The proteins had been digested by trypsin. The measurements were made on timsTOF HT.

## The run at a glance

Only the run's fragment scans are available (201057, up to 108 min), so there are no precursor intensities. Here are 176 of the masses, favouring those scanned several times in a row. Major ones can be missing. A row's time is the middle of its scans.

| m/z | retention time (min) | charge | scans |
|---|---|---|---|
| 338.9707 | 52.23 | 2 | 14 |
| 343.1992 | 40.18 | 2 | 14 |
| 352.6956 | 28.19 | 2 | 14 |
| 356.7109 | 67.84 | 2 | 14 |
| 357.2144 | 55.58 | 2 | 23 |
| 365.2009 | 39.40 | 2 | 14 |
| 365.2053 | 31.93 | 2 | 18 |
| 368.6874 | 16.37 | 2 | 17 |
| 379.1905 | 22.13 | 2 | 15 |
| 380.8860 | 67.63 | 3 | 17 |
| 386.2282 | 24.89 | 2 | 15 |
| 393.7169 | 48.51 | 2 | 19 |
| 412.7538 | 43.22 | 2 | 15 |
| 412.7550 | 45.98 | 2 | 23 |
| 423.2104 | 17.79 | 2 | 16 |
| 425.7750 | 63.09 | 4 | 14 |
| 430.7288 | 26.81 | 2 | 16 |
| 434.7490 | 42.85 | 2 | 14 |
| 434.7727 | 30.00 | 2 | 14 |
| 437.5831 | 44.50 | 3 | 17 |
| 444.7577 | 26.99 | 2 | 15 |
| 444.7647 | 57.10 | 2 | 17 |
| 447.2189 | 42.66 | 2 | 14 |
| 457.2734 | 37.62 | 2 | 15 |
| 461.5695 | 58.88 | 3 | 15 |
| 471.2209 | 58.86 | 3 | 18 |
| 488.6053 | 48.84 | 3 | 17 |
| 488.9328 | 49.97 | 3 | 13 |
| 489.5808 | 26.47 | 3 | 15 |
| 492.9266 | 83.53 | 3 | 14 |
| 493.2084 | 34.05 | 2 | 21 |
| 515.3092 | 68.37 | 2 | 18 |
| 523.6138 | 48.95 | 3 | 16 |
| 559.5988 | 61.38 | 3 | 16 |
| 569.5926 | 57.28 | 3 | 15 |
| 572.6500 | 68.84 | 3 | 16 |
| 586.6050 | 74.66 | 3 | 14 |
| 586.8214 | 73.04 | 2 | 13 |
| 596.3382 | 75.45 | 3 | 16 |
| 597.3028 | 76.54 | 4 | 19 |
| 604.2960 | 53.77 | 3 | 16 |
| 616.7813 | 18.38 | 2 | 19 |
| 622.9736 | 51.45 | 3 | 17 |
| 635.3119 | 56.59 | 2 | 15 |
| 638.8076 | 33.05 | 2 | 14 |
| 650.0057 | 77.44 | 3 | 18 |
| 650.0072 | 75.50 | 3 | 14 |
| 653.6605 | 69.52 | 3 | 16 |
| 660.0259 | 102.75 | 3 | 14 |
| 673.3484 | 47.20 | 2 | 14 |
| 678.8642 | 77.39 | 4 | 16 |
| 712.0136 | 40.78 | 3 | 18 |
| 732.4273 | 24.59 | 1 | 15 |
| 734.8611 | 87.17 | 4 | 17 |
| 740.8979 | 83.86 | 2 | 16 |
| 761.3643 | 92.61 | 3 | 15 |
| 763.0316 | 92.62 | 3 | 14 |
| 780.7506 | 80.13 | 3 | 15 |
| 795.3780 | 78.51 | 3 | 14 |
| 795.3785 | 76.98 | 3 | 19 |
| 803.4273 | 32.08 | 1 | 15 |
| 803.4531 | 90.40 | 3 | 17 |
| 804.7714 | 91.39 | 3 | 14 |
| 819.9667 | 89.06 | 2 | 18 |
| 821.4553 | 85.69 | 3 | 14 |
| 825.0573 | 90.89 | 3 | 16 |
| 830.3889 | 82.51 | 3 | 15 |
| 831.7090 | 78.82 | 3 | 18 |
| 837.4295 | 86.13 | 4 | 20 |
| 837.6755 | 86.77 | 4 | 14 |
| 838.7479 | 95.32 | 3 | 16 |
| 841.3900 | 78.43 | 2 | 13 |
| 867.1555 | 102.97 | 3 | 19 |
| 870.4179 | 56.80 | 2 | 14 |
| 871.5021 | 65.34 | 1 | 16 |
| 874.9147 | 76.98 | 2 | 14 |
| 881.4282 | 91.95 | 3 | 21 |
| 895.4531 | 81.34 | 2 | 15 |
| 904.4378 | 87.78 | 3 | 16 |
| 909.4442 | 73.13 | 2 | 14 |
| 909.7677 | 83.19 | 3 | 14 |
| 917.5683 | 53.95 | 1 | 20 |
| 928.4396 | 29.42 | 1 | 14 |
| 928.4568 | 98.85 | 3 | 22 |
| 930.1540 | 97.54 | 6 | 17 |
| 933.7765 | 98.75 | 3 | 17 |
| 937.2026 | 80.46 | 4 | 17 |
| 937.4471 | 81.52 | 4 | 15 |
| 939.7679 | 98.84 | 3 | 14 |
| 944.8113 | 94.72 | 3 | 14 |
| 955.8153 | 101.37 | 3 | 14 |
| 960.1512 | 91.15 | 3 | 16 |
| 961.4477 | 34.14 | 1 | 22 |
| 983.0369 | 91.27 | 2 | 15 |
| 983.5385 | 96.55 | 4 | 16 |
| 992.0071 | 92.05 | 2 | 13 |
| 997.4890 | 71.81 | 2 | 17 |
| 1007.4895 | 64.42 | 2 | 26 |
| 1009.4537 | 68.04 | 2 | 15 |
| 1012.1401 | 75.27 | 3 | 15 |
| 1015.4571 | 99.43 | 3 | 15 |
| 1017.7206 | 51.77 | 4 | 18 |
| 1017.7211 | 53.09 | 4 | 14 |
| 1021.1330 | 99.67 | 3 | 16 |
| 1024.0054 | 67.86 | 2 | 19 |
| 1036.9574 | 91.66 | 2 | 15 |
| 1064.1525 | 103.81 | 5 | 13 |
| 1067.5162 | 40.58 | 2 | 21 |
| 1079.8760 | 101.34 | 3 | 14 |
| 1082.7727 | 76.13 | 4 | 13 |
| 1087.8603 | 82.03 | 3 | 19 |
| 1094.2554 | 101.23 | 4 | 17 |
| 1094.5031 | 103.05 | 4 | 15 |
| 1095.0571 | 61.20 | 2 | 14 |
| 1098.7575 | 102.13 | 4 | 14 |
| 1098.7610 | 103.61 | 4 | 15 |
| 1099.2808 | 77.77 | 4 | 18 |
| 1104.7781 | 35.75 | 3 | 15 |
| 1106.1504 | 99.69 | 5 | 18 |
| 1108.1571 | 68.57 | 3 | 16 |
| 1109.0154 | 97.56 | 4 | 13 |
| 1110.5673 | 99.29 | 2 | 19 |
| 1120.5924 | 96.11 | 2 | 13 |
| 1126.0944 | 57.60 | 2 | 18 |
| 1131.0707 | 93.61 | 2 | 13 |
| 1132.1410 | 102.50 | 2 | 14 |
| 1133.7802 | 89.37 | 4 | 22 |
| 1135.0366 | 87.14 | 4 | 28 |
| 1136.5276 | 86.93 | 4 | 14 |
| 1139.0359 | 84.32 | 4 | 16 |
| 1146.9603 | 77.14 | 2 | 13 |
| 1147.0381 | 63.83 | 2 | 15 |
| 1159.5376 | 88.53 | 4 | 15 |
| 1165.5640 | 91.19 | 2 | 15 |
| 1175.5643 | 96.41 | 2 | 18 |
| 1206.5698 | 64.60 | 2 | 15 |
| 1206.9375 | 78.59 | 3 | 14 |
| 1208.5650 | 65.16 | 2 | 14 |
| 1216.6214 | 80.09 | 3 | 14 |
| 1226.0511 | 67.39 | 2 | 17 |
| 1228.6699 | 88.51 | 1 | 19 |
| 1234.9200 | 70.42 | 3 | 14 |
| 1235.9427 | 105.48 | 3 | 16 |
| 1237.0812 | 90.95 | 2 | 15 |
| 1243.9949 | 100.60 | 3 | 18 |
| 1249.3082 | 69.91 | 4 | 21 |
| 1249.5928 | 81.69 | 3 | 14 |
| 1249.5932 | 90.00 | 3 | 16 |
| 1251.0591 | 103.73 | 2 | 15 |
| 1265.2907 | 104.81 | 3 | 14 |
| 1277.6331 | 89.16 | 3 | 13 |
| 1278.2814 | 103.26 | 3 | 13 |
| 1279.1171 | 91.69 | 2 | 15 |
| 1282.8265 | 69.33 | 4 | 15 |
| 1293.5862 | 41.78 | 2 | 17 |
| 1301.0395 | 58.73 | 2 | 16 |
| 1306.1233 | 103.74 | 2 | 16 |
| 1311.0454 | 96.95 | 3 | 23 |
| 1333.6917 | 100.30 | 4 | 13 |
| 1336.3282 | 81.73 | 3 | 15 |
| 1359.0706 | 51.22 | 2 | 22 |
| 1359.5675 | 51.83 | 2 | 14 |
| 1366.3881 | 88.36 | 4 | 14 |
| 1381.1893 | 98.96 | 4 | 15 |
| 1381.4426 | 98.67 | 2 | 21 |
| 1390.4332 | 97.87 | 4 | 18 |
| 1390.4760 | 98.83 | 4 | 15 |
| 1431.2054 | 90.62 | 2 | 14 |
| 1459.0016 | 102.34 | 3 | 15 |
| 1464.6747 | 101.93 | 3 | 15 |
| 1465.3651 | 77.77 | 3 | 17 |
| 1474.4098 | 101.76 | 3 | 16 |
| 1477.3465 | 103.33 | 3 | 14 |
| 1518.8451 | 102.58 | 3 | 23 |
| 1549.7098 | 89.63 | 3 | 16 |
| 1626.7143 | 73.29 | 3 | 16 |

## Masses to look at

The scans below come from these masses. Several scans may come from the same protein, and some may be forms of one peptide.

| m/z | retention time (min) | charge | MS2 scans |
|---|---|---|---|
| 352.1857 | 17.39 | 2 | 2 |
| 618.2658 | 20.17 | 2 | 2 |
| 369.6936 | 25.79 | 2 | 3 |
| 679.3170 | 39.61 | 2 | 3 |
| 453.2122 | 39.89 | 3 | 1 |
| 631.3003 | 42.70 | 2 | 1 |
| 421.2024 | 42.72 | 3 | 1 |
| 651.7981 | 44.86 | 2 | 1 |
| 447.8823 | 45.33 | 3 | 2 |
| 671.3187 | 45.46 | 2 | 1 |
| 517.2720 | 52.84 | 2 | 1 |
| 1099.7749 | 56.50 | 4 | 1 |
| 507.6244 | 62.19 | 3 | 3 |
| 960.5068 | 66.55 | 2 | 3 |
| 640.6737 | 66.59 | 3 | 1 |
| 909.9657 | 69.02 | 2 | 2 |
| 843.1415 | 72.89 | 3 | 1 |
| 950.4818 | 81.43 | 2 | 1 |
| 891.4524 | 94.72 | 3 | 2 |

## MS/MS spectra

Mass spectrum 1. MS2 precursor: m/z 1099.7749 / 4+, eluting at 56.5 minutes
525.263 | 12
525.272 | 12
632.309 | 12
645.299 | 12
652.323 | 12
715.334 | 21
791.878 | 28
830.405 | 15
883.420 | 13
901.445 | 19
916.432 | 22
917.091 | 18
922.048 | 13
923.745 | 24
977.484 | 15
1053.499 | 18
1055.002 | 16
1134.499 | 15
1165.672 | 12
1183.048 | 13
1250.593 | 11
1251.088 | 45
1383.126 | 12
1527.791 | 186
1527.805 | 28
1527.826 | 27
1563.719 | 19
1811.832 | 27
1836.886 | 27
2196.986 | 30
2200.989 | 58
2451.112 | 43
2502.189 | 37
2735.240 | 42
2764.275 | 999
First choice: unknown

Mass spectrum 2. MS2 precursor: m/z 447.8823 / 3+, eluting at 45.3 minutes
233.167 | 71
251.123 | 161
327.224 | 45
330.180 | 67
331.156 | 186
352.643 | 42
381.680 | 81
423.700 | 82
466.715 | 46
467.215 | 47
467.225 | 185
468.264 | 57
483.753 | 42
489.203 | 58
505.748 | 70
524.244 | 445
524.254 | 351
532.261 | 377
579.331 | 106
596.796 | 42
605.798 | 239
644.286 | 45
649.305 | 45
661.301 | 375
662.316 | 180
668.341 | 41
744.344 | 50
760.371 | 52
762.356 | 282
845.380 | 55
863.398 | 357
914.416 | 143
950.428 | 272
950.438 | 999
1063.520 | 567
First choice: MFLSTTHGYER
P(correct): 0.99
Fragment matches: a2+ = 251.12, y5++ = 331.16, y6++ = 381.68, y8-H2O++ = 466.72, y8-NH3++ = 467.22, y3+ = 467.23, y4+ = 524.24, y9++ = 532.26, y10-H2O++ = 596.80, y10++ = 605.80, y5-NH3+ = 644.29, y5+ = 661.30, y6-H2O+ = 744.34, y6+ = 762.36, y7-H2O+ = 845.38, y7+ = 863.40, y8+ = 950.43, y9+ = 1063.52

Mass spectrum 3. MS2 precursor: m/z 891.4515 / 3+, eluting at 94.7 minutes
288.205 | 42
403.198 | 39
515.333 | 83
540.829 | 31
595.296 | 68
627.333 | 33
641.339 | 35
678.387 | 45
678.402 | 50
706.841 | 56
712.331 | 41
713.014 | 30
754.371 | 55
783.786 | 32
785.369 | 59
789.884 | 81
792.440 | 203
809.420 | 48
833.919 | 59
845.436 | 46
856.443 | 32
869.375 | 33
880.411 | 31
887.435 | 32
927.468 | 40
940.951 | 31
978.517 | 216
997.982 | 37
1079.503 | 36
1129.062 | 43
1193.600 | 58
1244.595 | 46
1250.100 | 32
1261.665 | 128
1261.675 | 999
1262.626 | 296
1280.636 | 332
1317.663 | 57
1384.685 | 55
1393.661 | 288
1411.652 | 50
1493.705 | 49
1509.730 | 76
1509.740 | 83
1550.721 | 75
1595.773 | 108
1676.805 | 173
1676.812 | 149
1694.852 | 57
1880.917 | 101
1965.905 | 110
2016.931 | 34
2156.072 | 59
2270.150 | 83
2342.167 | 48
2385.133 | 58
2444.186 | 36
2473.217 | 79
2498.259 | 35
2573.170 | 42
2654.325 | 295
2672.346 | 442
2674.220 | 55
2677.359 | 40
First choice: SLMANDTHLPLSMPSVWNYVQIR
P(correct): 0.99
Fragment matches: y2+ = 288.21, b4+ = 403.20, y4+ = 515.33, y5+ = 678.39, y6+ = 792.44, y14++ = 845.44, b17++ = 940.95, y7+ = 978.52, b18++ = 997.98, b19++ = 1079.50, b20++ = 1129.06, b11+ = 1193.60, y10+ = 1261.67, b12-H2O+ = 1262.63, b12+ = 1280.64, b13-H2O+ = 1393.66, b13+ = 1411.65, b15+ = 1595.77, b16-H2O+ = 1676.81, b16+ = 1694.85, b17+ = 1880.92, y18+ = 2156.07, y19+ = 2270.15, b21+ = 2385.13, b22+ = 2498.26, precursor+ = 2672.35

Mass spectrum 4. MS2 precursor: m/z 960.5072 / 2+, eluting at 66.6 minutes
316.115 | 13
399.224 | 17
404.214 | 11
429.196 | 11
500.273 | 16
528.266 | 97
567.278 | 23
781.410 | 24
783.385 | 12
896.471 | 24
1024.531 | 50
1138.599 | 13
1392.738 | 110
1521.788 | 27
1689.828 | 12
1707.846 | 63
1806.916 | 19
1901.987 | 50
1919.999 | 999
First choice: LVGEEPGTLGSVTLYQEK
P(correct): 0.99
Fragment matches: internal GEE = 316.12, b4+ = 399.22, y3+ = 404.21, a5+ = 500.27, b5+ = 528.27, y4+ = 567.28, y6+ = 781.41, b8+ = 783.39, b9+ = 896.47, y9+ = 1024.53, y13+ = 1392.74, y14+ = 1521.79, y16-H2O+ = 1689.83, y16+ = 1707.85, y17+ = 1806.92, precursor+ = 1920.00

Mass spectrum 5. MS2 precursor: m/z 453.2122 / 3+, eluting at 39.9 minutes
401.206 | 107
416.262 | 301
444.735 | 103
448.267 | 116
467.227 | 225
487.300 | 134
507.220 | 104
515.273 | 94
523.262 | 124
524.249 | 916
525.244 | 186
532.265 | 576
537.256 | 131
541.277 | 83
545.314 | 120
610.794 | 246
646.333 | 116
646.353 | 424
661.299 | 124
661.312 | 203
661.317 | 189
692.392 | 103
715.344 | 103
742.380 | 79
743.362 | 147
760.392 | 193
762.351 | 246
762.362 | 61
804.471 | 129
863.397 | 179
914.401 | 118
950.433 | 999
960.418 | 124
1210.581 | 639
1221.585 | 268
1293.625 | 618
Compared with scan 2, the neutral mass is about 15.99 Da heavier. The peaks in common include that scan's y3+, y4+, y5+, y6+, y7+, y8+ and y9++.
First choice: M(ox)FLSTTHGYER
P(correct): 0.99
Fragment matches: y3+ = 467.23, y4-NH3+ = 507.22, y9-H2O++ = 523.26, y4+ = 524.25, y9++ = 532.27, y5+ = 661.30, y6+ = 762.35, y7+ = 863.40, y8+ = 950.43, y10+ = 1210.58

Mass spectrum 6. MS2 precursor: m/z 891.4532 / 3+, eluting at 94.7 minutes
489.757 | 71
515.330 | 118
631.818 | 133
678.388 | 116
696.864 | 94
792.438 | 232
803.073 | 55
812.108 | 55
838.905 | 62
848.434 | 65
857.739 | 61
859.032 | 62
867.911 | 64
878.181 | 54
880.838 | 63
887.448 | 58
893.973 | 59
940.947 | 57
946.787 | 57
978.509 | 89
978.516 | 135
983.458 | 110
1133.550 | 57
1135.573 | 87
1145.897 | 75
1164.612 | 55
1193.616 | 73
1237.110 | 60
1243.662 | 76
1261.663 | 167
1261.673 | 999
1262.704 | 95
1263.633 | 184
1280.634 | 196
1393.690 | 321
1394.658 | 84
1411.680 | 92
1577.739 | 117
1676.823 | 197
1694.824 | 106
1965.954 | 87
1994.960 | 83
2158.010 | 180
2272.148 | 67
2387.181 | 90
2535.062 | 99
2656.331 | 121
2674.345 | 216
Same precursor as scan 3 and at about the same time. Recurring here: that scan's b13+, b16+, b17++, y4+, y5+, y6+, y7+ and y10+.
First choice: SLMANDTHLPLSMPSVWNYVQIR
P(correct): 0.90
Fragment matches: y7++ = 489.76, y4+ = 515.33, b12-H2O++ = 631.82, y5+ = 678.39, y11++ = 696.86, y6+ = 792.44, b16-H2O++ = 838.91, b17++ = 940.95, y7+ = 978.52, b9+ = 983.46, y19++ = 1135.57, y9+ = 1164.61, b11+ = 1193.62, y10-H2O+ = 1243.66, y10+ = 1261.67, b12+ = 1280.63, b13-NH3+ = 1394.66, b13+ = 1411.68, b15-H2O+ = 1577.74, b16-H2O+ = 1676.82, b16+ = 1694.82, b18+ = 1994.96, b19+ = 2158.01

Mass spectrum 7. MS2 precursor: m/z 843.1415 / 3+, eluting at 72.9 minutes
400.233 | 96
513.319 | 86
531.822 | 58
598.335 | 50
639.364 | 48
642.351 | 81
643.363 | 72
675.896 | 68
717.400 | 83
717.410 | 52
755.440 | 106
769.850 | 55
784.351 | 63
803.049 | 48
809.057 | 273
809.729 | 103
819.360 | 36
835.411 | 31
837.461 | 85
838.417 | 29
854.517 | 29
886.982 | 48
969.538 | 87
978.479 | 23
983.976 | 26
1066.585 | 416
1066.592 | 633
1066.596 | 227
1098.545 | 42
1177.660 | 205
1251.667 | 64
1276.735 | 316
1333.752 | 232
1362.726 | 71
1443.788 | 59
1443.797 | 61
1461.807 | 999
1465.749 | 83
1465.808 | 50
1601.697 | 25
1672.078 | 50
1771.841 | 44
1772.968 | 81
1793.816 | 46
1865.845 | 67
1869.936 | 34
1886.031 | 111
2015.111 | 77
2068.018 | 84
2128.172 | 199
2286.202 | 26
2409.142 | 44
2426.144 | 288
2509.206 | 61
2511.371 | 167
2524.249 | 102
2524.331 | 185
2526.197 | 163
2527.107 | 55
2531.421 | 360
First choice: KLLEHTLQVDVGQPDVLELPQR
P(correct): 0.99
Fragment matches: y3+ = 400.23, y4+ = 513.32, b9++ = 531.82, y5+ = 642.35, y6+ = 755.44, b15++ = 837.46, y7+ = 854.52, b16++ = 886.98, y8+ = 969.54, y9+ = 1066.59, b10+ = 1177.66, y11+ = 1251.67, b11+ = 1276.74, b12+ = 1333.75, b13-H2O+ = 1443.80, b13+ = 1461.81, y13+ = 1465.75, b16+ = 1772.97, b17+ = 1886.03, b18+ = 2015.11, b19+ = 2128.17, y20+ = 2286.20

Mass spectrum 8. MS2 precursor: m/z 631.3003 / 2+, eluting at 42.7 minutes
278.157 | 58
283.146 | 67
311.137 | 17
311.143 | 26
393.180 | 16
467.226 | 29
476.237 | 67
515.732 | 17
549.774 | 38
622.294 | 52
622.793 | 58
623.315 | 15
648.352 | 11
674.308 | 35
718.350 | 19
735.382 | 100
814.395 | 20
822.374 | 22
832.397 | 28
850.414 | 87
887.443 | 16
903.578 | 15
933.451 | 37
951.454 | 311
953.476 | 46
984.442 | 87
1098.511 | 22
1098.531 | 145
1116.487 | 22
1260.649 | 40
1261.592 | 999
First choice: YFTDSVRN(deam)MK
P(correct): 0.99
Fragment matches: y2+ = 278.16, a2+ = 283.15, b2+ = 311.14, y3+ = 393.18, y8-H2O++ = 467.23, y8++ = 476.24, y9++ = 549.77, precursor-H2O++ = 622.29, precursor-NH3++ = 622.79, y5+ = 648.35, y6-NH3+ = 718.35, y6+ = 735.38, y7-H2O+ = 832.40, y7+ = 850.41, y8-H2O+ = 933.45, y8+ = 951.45, b8+ = 984.44, y9+ = 1098.53, precursor+ = 1261.59

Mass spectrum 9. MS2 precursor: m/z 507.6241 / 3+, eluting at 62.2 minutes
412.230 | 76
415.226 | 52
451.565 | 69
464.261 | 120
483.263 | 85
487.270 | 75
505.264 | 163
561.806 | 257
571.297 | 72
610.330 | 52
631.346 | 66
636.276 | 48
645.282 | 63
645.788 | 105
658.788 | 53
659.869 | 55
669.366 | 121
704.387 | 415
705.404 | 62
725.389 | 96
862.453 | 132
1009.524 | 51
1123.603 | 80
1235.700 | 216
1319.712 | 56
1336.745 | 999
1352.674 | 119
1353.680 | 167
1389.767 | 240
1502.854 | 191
First choice: LATLIFHELAHQK
P(correct): 0.99
Fragment matches: y3+ = 412.23, y4+ = 483.26, y8++ = 505.26, y9++ = 561.81, y11-H2O++ = 659.87, y12++ = 704.39, y6+ = 725.39, y7+ = 862.45, y8+ = 1009.52, y10+ = 1235.70, y11-NH3+ = 1319.71, y11+ = 1336.75, y12-H2O+ = 1389.77

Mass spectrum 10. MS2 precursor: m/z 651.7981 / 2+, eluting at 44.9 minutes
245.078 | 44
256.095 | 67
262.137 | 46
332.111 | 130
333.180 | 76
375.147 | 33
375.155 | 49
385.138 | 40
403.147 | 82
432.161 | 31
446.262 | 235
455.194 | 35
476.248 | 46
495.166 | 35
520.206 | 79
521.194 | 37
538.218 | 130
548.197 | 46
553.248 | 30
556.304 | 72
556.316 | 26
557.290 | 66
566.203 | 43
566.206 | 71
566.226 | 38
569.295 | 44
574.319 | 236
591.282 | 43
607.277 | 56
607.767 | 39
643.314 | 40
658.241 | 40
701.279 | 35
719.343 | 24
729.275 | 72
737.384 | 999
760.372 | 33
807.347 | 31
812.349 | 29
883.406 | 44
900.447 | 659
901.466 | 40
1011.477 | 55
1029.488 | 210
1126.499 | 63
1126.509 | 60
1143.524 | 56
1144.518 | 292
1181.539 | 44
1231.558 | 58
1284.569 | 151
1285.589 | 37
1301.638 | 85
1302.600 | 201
First choice: ASDEYYQLADK
P(correct): 0.99
Fragment matches: internal DE = 245.08, b3-H2O+ = 256.10, y2+ = 262.14, internal SDE = 332.11, y3+ = 333.18, a4+ = 375.16, b4-H2O+ = 385.14, b4+ = 403.15, y4+ = 446.26, internal YYQ = 455.19, internal YQLA = 476.25, a5+ = 538.22, b5-H2O+ = 548.20, y5-H2O+ = 556.30, y5-NH3+ = 557.29, b5+ = 566.21, y5+ = 574.32, y10-H2O++ = 607.28, y10-NH3++ = 607.77, a6+ = 701.28, b6+ = 729.28, y6+ = 737.38, y7+ = 900.45, y8-H2O+ = 1011.48, y8+ = 1029.49, y9-H2O+ = 1126.51, y9+ = 1144.52, y10+ = 1231.56

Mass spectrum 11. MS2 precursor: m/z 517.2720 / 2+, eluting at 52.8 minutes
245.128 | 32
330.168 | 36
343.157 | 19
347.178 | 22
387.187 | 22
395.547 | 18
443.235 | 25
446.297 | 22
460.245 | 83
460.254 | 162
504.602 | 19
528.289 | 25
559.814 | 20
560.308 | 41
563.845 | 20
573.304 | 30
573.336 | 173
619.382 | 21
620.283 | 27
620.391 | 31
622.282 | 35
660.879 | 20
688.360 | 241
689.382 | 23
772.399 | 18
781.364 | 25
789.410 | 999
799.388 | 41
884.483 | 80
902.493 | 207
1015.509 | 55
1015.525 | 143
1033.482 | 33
First choice: MLTDLGVER
P(correct): 0.99
Fragment matches: b2+ = 245.13, internal LTD = 330.17, internal TDLG = 387.19, y8-NH3++ = 443.24, y4+ = 460.25, y5+ = 573.34, y6+ = 688.36, y7+ = 789.41, y8-H2O+ = 884.48, y8+ = 902.49

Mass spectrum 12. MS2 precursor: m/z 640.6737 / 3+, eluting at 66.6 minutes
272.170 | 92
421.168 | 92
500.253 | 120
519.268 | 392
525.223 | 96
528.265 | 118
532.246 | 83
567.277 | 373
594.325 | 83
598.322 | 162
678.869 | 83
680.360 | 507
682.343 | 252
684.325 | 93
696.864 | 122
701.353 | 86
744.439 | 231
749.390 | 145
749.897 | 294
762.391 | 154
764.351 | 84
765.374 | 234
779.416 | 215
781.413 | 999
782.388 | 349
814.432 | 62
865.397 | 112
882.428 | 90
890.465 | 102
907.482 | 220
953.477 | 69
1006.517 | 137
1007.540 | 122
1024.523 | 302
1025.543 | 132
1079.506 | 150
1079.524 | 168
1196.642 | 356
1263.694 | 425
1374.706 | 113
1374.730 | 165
Same neutral mass as scan 4, at another charge and at about the same time. Recurring here: scan 4's b5+, y4+, y6+ and y9+.
First choice: LVGEEPGTLGSVTLYQEK
P(correct): 0.90
Fragment matches: internal YQE = 421.17, b5+ = 528.27, y4+ = 567.28, y5+ = 680.36, b7+ = 682.34, y13++ = 696.86, b8-H2O+ = 765.37, y6+ = 781.41, b10+ = 953.48, y9-H2O+ = 1006.52, y9+ = 1024.52, y13-H2O+ = 1374.73

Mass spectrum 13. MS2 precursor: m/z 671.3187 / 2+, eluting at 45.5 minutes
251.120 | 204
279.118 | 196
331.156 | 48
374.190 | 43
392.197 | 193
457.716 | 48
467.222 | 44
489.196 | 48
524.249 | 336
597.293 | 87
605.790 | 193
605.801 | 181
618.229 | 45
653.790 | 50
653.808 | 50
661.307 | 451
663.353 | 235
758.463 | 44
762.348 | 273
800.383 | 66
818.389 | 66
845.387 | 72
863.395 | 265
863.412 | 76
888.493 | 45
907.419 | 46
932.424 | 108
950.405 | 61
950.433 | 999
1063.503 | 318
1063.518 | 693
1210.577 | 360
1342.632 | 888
The same neutral mass as scan 2, at another charge and at about the same time. The peaks in common include that scan's y4+, y5+, y5++, y6+, y7+, y8+, y9+ and y10++.
First choice: MFLSTTHGYER
P(correct): 0.99
Fragment matches: a2+ = 251.12, b2+ = 279.12, y5++ = 331.16, b3-H2O+ = 374.19, b3+ = 392.20, y3+ = 467.22, y4+ = 524.25, y10-NH3++ = 597.29, y10++ = 605.80, y5+ = 661.31, y6+ = 762.35, b7-H2O+ = 800.38, b7+ = 818.39, y7-H2O+ = 845.39, y7+ = 863.40, y8-H2O+ = 932.42, y8+ = 950.43, y9+ = 1063.52, y10+ = 1210.58

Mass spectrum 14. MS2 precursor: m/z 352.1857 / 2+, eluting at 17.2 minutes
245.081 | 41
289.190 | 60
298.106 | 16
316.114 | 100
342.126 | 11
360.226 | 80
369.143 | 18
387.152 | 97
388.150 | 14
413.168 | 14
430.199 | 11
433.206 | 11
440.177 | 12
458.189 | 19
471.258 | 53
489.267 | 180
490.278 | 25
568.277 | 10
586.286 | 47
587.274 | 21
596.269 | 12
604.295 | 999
First choice: VDEAAAK
P(correct): 0.99
Fragment matches: y3+ = 289.19, internal DEA-H2O = 298.11, internal DEA = 316.11, y4+ = 360.23, internal DEAA = 387.15, y5-H2O+ = 471.26, y5+ = 489.27, y6-H2O+ = 586.29, y6-NH3+ = 587.27, y6+ = 604.30

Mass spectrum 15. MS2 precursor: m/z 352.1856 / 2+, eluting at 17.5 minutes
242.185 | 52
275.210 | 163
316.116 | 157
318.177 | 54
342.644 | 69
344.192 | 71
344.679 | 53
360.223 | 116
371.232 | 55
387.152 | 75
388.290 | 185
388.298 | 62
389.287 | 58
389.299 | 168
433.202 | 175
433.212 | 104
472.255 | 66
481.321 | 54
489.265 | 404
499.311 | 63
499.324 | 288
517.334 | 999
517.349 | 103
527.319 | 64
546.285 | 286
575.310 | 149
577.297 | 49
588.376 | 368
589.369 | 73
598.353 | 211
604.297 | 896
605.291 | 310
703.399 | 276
Same precursor as scan 14 and at about the same time. The peaks in common include scan 14's y4+, y5+ and y6+.
First choice: VDEAAAK
P(correct): 0.90
Fragment matches: internal DEA = 316.12, y4+ = 360.22, internal DEAA = 387.15, y5+ = 489.27, y6+ = 604.30

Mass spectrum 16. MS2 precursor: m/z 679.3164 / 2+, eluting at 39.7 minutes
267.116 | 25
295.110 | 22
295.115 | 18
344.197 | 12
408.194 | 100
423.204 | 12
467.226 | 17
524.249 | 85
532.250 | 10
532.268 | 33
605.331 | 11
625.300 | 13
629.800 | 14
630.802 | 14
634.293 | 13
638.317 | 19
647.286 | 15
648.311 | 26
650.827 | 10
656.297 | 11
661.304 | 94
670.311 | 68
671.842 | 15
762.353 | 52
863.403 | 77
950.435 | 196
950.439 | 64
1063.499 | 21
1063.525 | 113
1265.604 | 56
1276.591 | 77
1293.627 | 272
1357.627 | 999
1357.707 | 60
Same neutral mass as scan 5, at another charge and at about the same time. Shared peaks include scan 5's y3+, y4+, y5+, y6+, y7+, y8+ and y9++.
First choice: M(ox)FLSTTHGYER
P(correct): 0.99
Fragment matches: a2+ = 267.12, b2+ = 295.11, b3-CH4SO+ = 344.20, b3+ = 408.19, y7-H2O++ = 423.20, y3+ = 467.23, y4+ = 524.25, y9++ = 532.27, y5+ = 661.30, precursor-H2O++ = 670.31, y6+ = 762.35, y7+ = 863.40, y8+ = 950.44, y9+ = 1063.53, precursor+ = 1357.63

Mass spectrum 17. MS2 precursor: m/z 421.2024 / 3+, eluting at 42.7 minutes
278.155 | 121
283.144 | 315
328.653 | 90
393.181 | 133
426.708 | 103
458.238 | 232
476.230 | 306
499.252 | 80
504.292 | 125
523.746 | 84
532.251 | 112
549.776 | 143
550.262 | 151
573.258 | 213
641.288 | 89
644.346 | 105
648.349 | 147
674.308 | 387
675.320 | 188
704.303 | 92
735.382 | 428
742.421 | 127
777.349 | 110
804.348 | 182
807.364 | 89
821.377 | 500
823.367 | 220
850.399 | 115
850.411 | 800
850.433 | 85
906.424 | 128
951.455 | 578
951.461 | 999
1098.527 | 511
The same neutral mass as scan 8, at another charge and at about the same time. The peaks in common include scan 8's y3+, y5+, y6+, y7+, y8+, y8++, y9+ and y9++.
First choice: YFTDSVRN(deam)MK
P(correct): 0.98
Fragment matches: y2+ = 278.16, a2+ = 283.14, y3+ = 393.18, internal DSVR = 458.24, y8++ = 476.23, y4-NH3+ = 532.25, y9++ = 549.78, y5+ = 648.35, y6+ = 735.38, y7+ = 850.41, y8+ = 951.46, y9+ = 1098.53

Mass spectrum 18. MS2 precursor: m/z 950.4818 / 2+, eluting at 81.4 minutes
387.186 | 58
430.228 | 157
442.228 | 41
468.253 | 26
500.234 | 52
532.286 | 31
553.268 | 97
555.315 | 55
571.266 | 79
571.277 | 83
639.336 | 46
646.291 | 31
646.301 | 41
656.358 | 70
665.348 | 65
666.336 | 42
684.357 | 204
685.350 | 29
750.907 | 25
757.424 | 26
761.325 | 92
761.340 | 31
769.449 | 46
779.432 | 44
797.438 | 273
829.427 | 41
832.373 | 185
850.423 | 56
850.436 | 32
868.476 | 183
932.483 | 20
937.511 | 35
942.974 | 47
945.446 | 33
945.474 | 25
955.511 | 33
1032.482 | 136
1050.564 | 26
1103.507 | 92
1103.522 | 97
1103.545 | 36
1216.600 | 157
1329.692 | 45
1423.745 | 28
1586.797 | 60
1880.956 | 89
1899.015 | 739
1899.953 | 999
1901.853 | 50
First choice: ELAEGALLASLADDTPEGK
P(correct): 0.99
Fragment matches: internal SLAD = 387.19, y4+ = 430.23, b5+ = 500.23, b6-H2O+ = 553.27, b6+ = 571.28, y6+ = 646.30, a7+ = 656.36, y13++ = 665.35, b7-H2O+ = 666.34, b7+ = 684.36, y7+ = 761.33, a8+ = 769.45, b8-H2O+ = 779.43, b8+ = 797.44, y17++ = 829.43, y8+ = 832.37, b9+ = 868.48, b10-H2O+ = 937.51, y9+ = 945.45, b10+ = 955.51, y10+ = 1032.48, b11-H2O+ = 1050.56, y11+ = 1103.52, y12+ = 1216.60, y13+ = 1329.69, y16+ = 1586.80, precursor+ = 1899.95

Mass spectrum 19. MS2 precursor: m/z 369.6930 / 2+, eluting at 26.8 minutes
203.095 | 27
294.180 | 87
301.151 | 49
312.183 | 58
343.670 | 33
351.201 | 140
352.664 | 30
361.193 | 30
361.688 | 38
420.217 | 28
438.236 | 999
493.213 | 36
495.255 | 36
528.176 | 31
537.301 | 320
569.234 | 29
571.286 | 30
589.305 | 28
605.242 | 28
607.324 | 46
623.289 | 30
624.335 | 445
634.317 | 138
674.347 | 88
First choice: NSVSGFK
P(correct): 0.99
Fragment matches: y2+ = 294.18, b3+ = 301.15, y3+ = 351.20, y4-H2O+ = 420.22, y4+ = 438.24, y5+ = 537.30, y6+ = 624.34

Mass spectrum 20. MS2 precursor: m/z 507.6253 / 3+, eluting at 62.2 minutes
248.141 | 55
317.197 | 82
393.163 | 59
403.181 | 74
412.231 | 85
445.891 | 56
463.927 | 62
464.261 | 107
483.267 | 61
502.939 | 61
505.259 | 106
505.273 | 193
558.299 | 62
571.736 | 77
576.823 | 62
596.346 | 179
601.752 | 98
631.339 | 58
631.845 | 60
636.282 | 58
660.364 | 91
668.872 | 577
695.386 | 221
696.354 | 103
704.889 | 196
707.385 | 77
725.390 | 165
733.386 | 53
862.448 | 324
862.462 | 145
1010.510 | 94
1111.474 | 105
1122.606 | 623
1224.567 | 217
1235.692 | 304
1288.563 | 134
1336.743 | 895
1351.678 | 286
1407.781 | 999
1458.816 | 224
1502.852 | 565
The same precursor as scan 9 and at about the same time. Recurring here: that scan's y3+, y4+, y6+, y7+, y8++, y10+ and y11+.
First choice: LATLIFHELAHQK
P(correct): 0.99
Fragment matches: y3+ = 412.23, y4+ = 483.27, y8++ = 505.26, y5+ = 596.35, y11-NH3++ = 660.36, y11++ = 668.87, y12-H2O++ = 695.39, y6-H2O+ = 707.39, y6+ = 725.39, y7+ = 862.45, y9+ = 1122.61, y10+ = 1235.69, y11+ = 1336.74, y12+ = 1407.78

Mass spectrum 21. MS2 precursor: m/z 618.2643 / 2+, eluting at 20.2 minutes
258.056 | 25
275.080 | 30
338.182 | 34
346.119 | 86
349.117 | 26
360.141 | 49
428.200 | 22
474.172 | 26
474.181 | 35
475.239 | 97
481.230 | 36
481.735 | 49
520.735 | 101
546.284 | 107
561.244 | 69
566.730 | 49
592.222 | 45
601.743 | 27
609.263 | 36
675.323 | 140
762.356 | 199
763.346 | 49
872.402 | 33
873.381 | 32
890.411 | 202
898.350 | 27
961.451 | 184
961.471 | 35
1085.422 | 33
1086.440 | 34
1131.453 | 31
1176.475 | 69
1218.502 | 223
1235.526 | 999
First choice: NC(cam)AQSEAHYR
P(correct): 0.99
Fragment matches: b2-NH3+ = 258.06, b2+ = 275.08, y2+ = 338.18, b3+ = 346.12, b4+ = 474.18, y3+ = 475.24, y8++ = 481.23, y4+ = 546.28, y9++ = 561.24, precursor-H2O++ = 609.26, y5+ = 675.32, y6+ = 762.36, y7-H2O+ = 872.40, y7-NH3+ = 873.38, y7+ = 890.41, b8+ = 898.35, y8+ = 961.45, precursor+ = 1235.53

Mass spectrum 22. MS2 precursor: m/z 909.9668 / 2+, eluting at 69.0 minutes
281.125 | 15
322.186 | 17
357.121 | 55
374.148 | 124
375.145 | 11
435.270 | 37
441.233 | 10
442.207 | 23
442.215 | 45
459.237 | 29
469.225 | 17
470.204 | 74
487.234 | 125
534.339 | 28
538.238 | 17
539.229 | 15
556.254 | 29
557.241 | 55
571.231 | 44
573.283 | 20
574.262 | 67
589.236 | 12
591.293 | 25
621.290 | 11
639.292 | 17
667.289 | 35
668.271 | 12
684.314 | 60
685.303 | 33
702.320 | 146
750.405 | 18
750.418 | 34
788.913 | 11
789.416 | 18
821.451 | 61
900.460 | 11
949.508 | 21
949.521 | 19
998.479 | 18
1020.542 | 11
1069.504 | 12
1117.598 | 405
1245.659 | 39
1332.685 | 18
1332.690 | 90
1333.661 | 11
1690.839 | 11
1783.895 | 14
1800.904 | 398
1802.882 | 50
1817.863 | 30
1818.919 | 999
First choice: QNMISQPAQASEVIFR
P(correct): 0.99
Fragment matches: y2+ = 322.19, b3-NH3+ = 357.12, b3+ = 374.15, y3+ = 435.27, a4+ = 459.24, b4-H2O+ = 469.23, b4-NH3+ = 470.20, b4+ = 487.23, y4+ = 534.34, b5-H2O+ = 556.25, b5-NH3+ = 557.24, b5+ = 574.26, b6-H2O+ = 684.31, b6-NH3+ = 685.30, b6+ = 702.32, y6+ = 750.42, y14++ = 788.91, y14++ iso1 = 789.42, y7+ = 821.45, y8+ = 949.51, b9+ = 998.48, y9+ = 1020.54, b10+ = 1069.50, y10+ = 1117.60, y11+ = 1245.66, y12+ = 1332.69, y15+ = 1690.84, precursor+ = 1818.92

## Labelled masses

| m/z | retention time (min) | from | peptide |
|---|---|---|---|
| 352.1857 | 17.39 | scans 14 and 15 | VDEAAAK |
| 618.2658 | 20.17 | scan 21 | NC(cam)AQSEAHYR |
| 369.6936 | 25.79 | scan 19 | NSVSGFK |
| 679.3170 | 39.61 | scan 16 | M(ox)FLSTTHGYER |
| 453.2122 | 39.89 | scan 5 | M(ox)FLSTTHGYER |
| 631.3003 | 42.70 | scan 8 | YFTDSVRN(deam)MK |
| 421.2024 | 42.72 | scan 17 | YFTDSVRN(deam)MK |
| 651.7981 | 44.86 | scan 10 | ASDEYYQLADK |
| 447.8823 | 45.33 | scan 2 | MFLSTTHGYER |
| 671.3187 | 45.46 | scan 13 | MFLSTTHGYER |
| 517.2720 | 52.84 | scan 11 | MLTDLGVER |
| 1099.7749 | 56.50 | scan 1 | unknown |
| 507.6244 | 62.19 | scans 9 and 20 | LATLIFHELAHQK |
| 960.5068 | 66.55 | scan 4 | LVGEEPGTLGSVTLYQEK |
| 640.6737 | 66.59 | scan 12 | LVGEEPGTLGSVTLYQEK |
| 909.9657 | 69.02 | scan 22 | QNMISQPAQASEVIFR |
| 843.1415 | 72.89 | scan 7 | KLLEHTLQVDVGQPDVLELPQR |
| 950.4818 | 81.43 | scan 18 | ELAEGALLASLADDTPEGK |
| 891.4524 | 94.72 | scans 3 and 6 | SLMANDTHLPLSMPSVWNYVQIR |